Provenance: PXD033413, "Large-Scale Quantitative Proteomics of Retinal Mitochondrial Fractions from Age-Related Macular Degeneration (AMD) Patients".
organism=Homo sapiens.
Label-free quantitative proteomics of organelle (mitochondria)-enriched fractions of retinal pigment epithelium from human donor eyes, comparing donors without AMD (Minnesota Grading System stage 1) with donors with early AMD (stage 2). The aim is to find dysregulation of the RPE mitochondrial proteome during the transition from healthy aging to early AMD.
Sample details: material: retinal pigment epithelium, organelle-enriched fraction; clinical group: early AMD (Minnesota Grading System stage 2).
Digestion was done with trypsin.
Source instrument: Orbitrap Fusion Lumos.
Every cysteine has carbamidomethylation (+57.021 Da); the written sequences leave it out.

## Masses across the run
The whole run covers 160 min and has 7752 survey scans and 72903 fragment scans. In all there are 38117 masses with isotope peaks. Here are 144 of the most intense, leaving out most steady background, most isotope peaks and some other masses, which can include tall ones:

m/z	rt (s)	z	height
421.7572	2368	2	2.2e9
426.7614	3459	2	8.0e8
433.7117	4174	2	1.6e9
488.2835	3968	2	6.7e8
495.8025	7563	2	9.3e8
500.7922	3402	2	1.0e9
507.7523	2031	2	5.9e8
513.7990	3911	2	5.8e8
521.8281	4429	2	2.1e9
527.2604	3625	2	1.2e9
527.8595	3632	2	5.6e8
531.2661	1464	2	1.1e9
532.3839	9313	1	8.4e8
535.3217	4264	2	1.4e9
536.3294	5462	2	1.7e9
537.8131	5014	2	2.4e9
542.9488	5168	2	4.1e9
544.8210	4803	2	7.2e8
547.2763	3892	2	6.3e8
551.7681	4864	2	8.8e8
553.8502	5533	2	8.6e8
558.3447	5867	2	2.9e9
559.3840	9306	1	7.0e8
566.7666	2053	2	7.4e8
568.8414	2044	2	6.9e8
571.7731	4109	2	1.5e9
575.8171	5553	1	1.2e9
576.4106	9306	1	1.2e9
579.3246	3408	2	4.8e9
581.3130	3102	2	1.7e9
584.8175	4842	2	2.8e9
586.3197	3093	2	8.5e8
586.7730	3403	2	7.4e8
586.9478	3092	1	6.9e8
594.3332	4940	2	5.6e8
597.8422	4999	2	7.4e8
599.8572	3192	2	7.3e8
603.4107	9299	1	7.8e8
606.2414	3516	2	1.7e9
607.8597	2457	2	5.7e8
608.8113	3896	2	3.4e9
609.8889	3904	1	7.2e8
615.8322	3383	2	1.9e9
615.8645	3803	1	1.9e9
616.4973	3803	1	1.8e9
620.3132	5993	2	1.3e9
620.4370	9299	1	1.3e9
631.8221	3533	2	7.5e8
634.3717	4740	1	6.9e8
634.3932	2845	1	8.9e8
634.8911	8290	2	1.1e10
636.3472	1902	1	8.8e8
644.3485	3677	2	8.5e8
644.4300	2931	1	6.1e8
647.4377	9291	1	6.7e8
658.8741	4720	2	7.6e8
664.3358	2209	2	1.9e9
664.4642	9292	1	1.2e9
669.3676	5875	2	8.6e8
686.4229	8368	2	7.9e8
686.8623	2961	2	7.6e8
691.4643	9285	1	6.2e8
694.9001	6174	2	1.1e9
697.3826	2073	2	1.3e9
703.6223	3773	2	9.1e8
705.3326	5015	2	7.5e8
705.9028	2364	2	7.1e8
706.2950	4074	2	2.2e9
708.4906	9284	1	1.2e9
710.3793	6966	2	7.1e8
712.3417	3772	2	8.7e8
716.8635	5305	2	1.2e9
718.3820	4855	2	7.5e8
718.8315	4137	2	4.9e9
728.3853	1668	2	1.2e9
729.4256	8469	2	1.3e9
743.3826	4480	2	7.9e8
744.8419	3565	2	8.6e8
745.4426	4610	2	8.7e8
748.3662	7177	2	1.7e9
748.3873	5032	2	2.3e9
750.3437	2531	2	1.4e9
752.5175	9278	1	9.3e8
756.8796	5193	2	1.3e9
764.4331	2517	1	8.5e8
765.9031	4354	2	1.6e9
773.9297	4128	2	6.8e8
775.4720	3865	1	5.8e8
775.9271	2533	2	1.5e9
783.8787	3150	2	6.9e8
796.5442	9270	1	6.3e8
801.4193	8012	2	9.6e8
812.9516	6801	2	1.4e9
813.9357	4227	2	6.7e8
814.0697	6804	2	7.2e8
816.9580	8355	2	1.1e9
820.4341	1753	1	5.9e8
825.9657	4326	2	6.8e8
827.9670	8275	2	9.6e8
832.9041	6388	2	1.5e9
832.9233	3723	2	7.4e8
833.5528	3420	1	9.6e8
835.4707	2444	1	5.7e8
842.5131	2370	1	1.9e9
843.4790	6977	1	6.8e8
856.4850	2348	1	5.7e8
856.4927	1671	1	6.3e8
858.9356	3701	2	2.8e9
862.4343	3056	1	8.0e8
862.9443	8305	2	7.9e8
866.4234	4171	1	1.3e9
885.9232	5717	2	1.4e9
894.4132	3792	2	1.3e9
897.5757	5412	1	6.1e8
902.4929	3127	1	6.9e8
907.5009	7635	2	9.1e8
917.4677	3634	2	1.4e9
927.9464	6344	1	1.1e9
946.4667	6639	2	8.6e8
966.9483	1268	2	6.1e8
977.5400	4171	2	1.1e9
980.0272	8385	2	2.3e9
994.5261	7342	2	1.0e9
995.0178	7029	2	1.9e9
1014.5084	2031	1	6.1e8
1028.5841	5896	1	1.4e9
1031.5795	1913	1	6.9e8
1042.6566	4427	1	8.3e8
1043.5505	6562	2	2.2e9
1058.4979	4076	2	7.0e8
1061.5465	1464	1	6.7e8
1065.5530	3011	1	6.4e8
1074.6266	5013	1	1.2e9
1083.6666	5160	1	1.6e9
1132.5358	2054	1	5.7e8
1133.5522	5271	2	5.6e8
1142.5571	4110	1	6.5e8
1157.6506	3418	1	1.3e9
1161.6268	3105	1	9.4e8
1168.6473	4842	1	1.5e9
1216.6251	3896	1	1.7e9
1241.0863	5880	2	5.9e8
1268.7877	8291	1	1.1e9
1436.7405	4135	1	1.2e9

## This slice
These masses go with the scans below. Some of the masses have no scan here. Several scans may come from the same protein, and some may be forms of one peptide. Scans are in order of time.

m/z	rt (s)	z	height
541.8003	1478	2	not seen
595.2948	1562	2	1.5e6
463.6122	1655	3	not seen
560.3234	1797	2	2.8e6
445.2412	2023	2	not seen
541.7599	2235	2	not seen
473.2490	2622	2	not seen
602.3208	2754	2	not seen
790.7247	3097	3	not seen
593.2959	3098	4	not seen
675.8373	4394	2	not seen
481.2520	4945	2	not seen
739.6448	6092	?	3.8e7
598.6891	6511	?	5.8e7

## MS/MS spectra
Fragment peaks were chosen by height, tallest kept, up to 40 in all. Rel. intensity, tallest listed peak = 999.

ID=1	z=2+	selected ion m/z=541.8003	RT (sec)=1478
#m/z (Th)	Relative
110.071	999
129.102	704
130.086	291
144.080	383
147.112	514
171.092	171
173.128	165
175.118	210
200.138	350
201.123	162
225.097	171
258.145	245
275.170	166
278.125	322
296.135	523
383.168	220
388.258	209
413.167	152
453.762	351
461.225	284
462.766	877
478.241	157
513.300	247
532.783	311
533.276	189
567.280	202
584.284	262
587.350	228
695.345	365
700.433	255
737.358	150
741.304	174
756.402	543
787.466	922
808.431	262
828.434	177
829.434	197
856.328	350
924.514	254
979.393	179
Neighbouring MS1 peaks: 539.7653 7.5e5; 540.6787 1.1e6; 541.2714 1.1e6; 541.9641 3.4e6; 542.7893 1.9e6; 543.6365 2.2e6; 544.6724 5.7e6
ID: SAHSIAQLQK (prob. 0.99)
Fragment annotation:
y1 147.112
y2 275.170
y3 388.258
y5 587.350
y6 700.433
y7 787.466
y8++ 462.766
b3 296.135
b4 383.168
b7 695.345
b8 808.431
y1-H2O 129.102
y1-NH3 130.086
y2-NH3 258.145
y8-H2O++ 453.762
b3-H2O 278.125
b5-H2O 478.241
int. SI-CO 173.128
int. SI 201.123
int. HS 225.097
Imm-H 110.071

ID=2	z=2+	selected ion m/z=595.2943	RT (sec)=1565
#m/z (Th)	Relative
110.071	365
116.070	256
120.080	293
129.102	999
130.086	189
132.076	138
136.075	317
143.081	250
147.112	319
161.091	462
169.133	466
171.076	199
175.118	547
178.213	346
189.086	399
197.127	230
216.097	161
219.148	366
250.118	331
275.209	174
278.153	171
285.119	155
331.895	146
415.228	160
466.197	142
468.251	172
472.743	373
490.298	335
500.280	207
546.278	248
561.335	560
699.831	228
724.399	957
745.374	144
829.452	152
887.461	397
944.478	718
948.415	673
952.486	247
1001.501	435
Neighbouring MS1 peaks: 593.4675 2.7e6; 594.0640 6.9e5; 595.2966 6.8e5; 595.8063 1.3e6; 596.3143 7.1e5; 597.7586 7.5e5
ID: STNYYASQKK (prob. 0.99)
Fragment annotation:
y1 147.112
y2 275.209
y4 490.298
y5 561.335
y6 724.399
y7 887.461
y8 1001.501
b2 189.086
b4 466.197
y1-H2O 129.102
y1-NH3 130.086
b2-H2O 171.076
b3-H2O 285.119
a2 161.091
int. ASQK 415.228
Imm-Y 136.075

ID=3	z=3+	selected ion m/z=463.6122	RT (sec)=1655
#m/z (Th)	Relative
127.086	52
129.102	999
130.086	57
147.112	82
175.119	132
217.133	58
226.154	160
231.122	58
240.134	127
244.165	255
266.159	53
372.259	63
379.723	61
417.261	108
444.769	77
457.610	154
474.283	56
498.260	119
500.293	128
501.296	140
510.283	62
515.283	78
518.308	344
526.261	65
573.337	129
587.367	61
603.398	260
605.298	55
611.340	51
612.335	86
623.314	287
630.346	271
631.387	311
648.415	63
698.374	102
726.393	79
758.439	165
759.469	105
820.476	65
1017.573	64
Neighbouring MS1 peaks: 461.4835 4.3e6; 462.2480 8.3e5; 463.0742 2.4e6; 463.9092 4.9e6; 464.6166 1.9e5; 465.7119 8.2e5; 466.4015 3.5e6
ID: RLFTLKEEKPK (prob. 0.99)
Fragment annotation:
y1 147.112
y2 244.165
y3 372.259
y4 501.296
y5 630.346
y6 758.439
y6++ 379.723
b3 417.261
b4 518.308
b5 631.387
b7++ 444.769
b8 1017.573
b9++ 573.337
y1-H2O 129.102
y1-NH3 130.086
y2-H2O 226.154
y5-H2O 612.335
b2-NH3++ 127.086
b4-H2O 500.293
a5 603.398
precursor-H2O+++ 457.610
int. KEEK 515.283

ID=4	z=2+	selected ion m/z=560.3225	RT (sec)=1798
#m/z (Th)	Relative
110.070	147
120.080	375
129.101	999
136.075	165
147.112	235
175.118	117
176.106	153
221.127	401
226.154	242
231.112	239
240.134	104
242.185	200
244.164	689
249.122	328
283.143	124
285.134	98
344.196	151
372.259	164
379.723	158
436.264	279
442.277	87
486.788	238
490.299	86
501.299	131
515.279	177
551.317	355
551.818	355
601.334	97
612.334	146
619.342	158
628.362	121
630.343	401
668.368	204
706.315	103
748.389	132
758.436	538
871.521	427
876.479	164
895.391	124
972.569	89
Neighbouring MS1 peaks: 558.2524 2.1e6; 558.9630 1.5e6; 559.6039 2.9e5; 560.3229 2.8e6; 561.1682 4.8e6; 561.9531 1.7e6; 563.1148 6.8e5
Compared with scan 3, this peptide measures about 269.18 Da lighter. Shared peaks include that scan's y1, y2, y3, y4, y5, y6 and y6++. Moved by the same mass: that scan's b4 to 249.122 (b2 here), b8 to 748.389 (b6 here).
ID: FTLKEEKPK (prob. 0.99)
Fragment annotation:
y1 147.112
y2 244.164
y3 372.259
y4 501.299
y5 630.343
y6 758.436
y6++ 379.723
y7 871.521
y7++ 436.264
y8 972.569
y8++ 486.788
b2 249.122
b4 490.299
b5 619.342
b6 748.389
b7 876.479
y1-H2O 129.101
y2-H2O 226.154
y5-H2O 612.334
b2-H2O 231.112
b3-H2O 344.196
b5-H2O 601.334
a2 221.127
precursor-H2O++ 551.317
int. LK 242.185
int. KEEK 515.279
Imm-F 120.080
precursor-H2O++ isotope 551.818

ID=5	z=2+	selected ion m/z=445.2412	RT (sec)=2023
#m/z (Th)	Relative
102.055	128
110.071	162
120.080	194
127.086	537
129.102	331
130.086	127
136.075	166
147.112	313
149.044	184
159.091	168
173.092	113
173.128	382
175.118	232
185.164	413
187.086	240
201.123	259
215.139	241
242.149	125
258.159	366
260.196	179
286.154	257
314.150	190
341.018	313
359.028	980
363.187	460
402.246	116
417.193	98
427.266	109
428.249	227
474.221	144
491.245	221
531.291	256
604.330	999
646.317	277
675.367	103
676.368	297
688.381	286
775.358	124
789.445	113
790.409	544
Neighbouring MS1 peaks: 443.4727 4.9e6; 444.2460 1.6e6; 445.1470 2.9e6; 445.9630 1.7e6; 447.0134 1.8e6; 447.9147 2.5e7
ID: VWLQSEK (prob. 0.99)
Fragment annotation:
y1 147.112
y3 363.187
y4 491.245
y5 604.330
y6 790.409
b2 286.154
y1-H2O 129.102
y1-NH3 130.086
y4-NH3 474.221
a2 258.159
Imm-E 102.055
Imm-W 159.091

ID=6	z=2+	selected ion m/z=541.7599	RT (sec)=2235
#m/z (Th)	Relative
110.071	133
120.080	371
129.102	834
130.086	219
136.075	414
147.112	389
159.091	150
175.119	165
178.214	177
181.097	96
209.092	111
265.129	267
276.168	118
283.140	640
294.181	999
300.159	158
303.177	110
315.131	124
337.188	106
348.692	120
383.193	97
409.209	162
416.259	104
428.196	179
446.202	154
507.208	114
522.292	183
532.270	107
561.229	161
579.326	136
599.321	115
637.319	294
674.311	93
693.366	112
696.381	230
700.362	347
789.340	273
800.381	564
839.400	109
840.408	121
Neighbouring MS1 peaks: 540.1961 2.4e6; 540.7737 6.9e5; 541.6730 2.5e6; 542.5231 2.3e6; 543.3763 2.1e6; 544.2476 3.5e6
ID: N(-nh3)GKYDLDFK (prob. 0.75) / something unlisted (prob. 0.25)
Fragment annotation:
y1 147.112
y2 294.181
y3 409.209
y4 522.292
y5 637.319
y6 800.381
b3 283.140
b4 446.202
b5 561.229
b6 674.311
b7 789.340
y1-H2O 129.102
y1-NH3 130.086
y2-H2O 276.168
b3-H2O 265.129
b4-H2O 428.196
int. YDLD 507.208
Imm-F 120.080
Imm-Y 136.075

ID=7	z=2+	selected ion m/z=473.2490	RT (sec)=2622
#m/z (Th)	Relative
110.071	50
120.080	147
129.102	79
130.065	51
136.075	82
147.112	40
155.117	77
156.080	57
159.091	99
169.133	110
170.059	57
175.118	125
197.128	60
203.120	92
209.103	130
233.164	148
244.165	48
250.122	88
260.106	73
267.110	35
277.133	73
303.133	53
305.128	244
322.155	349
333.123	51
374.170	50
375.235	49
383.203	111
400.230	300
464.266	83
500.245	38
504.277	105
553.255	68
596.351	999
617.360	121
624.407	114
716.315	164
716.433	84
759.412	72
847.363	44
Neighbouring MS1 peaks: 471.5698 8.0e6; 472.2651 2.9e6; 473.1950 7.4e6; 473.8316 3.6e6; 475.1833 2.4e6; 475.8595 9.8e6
ID: WYPVPQR (prob. 0.99)
Fragment annotation:
y1 175.118
y3 400.230
y5 596.351
y6 759.412
y3-NH3 383.203
a2 322.155
int. PV-CO 169.133
int. PV 197.128
Imm-Y 136.075
Imm-W 159.091

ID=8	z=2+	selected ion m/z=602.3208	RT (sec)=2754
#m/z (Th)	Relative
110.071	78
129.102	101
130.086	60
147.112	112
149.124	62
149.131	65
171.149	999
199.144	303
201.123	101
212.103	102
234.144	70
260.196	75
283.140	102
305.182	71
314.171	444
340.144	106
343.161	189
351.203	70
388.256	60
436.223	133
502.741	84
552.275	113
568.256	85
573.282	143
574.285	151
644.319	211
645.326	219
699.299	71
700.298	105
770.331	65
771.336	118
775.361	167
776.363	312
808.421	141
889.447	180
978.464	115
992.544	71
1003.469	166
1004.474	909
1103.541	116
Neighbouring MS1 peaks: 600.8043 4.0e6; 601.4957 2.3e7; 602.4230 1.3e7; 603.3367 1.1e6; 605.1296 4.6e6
ID: PNAIYQELQK (prob. 0.75) / something unlisted (prob. 0.25)
Fragment annotation:
y1 147.112
y3 388.256
y6 808.421
y8 992.544
b2 212.103
b3 283.140
y1-H2O 129.102
y1-NH3 130.086

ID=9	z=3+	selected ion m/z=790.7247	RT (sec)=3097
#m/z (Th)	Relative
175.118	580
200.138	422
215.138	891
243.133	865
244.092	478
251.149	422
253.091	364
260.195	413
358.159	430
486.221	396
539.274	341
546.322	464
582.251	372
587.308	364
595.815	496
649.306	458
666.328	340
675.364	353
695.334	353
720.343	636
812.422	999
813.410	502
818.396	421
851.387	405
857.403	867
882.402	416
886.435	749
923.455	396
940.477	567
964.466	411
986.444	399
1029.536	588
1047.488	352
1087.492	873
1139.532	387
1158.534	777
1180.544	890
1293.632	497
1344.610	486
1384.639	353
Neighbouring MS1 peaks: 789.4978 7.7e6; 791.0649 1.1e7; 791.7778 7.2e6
ID: LEDQLHDLTDLHQHETANLK (prob. 0.99)
Fragment annotation:
y2 260.195
y5 546.322
y6 675.364
y7 812.422
y8 940.477
y9++ 539.274
y10++ 595.815
y15++ 886.435
b2 243.133
b3 358.159
b4 486.221
b7 851.387
b8 964.466
b10 1180.544
b11 1293.632
y8-NH3 923.455
y12-NH3++ 695.334
a2 215.138
int. DQ 244.092
int. LH 251.149
int. HD 253.091
Further peaks fit a co-eluting peptide: AKLDNLDEEWATEHACQVSR (3+), giving y1 175.118, b2 200.138, y5 649.306, y6 720.343, y7 857.403, y8 986.444, y9 1087.492, y10 1158.534, y11 1344.610

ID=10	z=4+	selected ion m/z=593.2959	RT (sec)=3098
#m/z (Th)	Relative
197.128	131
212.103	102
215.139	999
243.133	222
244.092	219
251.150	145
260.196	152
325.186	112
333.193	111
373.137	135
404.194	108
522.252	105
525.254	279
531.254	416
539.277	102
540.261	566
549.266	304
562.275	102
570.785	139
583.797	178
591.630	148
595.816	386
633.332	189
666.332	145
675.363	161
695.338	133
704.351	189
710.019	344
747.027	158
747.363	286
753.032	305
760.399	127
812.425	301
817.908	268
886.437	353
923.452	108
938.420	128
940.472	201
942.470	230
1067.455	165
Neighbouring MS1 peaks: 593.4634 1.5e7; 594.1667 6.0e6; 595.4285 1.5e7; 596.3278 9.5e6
The same neutral mass as scan 9, in a different charge state and at about the same time. The peaks in common include that scan's b2, y2, y6, y7, y9++, y10++ and y15++.
ID: LEDQLHDLTDLHQHETANLK (prob. 0.99)
Fragment annotation:
y2 260.196
y6 675.363
y7 812.425
y9++ 539.277
y10++ 595.816
y13++ 760.399
y14++ 817.908
y15++ 886.437
y18+++ 710.019
y19+++ 753.032
b2 243.133
y8-NH3 923.452
y12-NH3++ 695.338
a2 215.139
int. DQ 244.092
int. LH 251.150
int. EDQ 373.137

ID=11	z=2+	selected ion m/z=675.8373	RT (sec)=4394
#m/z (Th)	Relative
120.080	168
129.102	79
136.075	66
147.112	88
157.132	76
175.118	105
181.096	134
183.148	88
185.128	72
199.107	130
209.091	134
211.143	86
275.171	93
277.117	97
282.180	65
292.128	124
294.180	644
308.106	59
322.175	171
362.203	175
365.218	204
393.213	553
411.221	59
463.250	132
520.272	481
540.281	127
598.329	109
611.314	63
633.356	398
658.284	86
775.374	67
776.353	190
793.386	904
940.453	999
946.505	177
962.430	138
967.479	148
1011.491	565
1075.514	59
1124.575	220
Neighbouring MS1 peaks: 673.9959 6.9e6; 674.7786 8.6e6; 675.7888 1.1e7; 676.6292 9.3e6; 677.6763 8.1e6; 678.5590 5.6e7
ID: EPLAFCLGTSGAK (prob. 0.99)
Fragment annotation:
y1 147.112
y3 275.171
y4 362.203
y5 463.250
y6 520.272
y7 633.356
y8 793.386
y9 940.453
y10 1011.491
y11 1124.575
y12++ 611.314
b4 411.221
y1-H2O 129.102
y8-H2O 775.374
y8-NH3 776.353
b2-H2O 209.091
b3-H2O 322.175
b4-H2O 393.213
b5-H2O 540.281
a2 199.107
int. LA-CO 157.132
int. PL-CO 183.148
int. LA 185.128
int. PL 211.143
int. PLA 282.180
int. FC 308.106
Imm-F 120.080

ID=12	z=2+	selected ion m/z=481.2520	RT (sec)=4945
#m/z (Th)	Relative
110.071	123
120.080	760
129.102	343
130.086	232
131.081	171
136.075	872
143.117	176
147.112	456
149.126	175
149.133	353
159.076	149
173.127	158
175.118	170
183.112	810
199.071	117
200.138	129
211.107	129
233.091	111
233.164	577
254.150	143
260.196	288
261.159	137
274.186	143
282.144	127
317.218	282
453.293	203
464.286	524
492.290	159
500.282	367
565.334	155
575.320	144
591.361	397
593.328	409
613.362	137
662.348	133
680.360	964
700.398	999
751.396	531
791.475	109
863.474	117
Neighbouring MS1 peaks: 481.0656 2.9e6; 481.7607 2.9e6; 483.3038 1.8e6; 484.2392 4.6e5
ID: (pyro)-QVASEFGLK (prob. 0.99)
Fragment annotation:
y1 147.112
y2 260.196
y3 317.218
y4 464.286
y5 593.328
y6 680.360
y7 751.396
b2 211.107
b3 282.144
y1-H2O 129.102
y1-NH3 130.086
y5-H2O 575.320
y6-H2O 662.348
a2 183.112
a3 254.150
int. AS-CO 131.081
int. AS 159.076
Imm-F 120.080

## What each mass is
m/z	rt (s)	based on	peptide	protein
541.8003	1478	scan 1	SAHSIAQLQK	TMCC3
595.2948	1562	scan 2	STNYYASQKK	HSP90B1
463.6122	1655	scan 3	RLFTLKEEKPK	ARL6IP1
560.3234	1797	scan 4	FTLKEEKPK	ARL6IP1
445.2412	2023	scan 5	VWLQSEK	ERAP1
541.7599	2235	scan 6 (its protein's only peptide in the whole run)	N(-nh3)GKYDLDFK (uncertain)	ENO3, if the peptide is right (rests on one peptide)
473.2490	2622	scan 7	WYPVPQR	GALNT1 (or a close relative)
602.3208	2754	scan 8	PNAIYQELQK (uncertain)	SLC27A1, if the peptide is right
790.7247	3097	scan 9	LEDQLHDLTDLHQHETANLK	TMCC3
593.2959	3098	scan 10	LEDQLHDLTDLHQHETANLK	TMCC3
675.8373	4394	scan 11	EPLAFCLGTSGAK	SLC27A1
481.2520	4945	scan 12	(pyro)-QVASEFGLK	CTH
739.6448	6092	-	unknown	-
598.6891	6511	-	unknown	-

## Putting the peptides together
- Scans 1, 9 and 10: 2 peptides of Transmembrane and coiled-coil domain protein 3 (TMCC3, Q9ULS5). These scans cover residues 122-131 and 336-355 of its 477 residues.
- Scans 3 and 4: 2 peptides of ADP-ribosylation factor-like protein 6-interacting protein 1 (ARL6IP1, Q15041). These scans cover residues 125-135 of its 203 residues.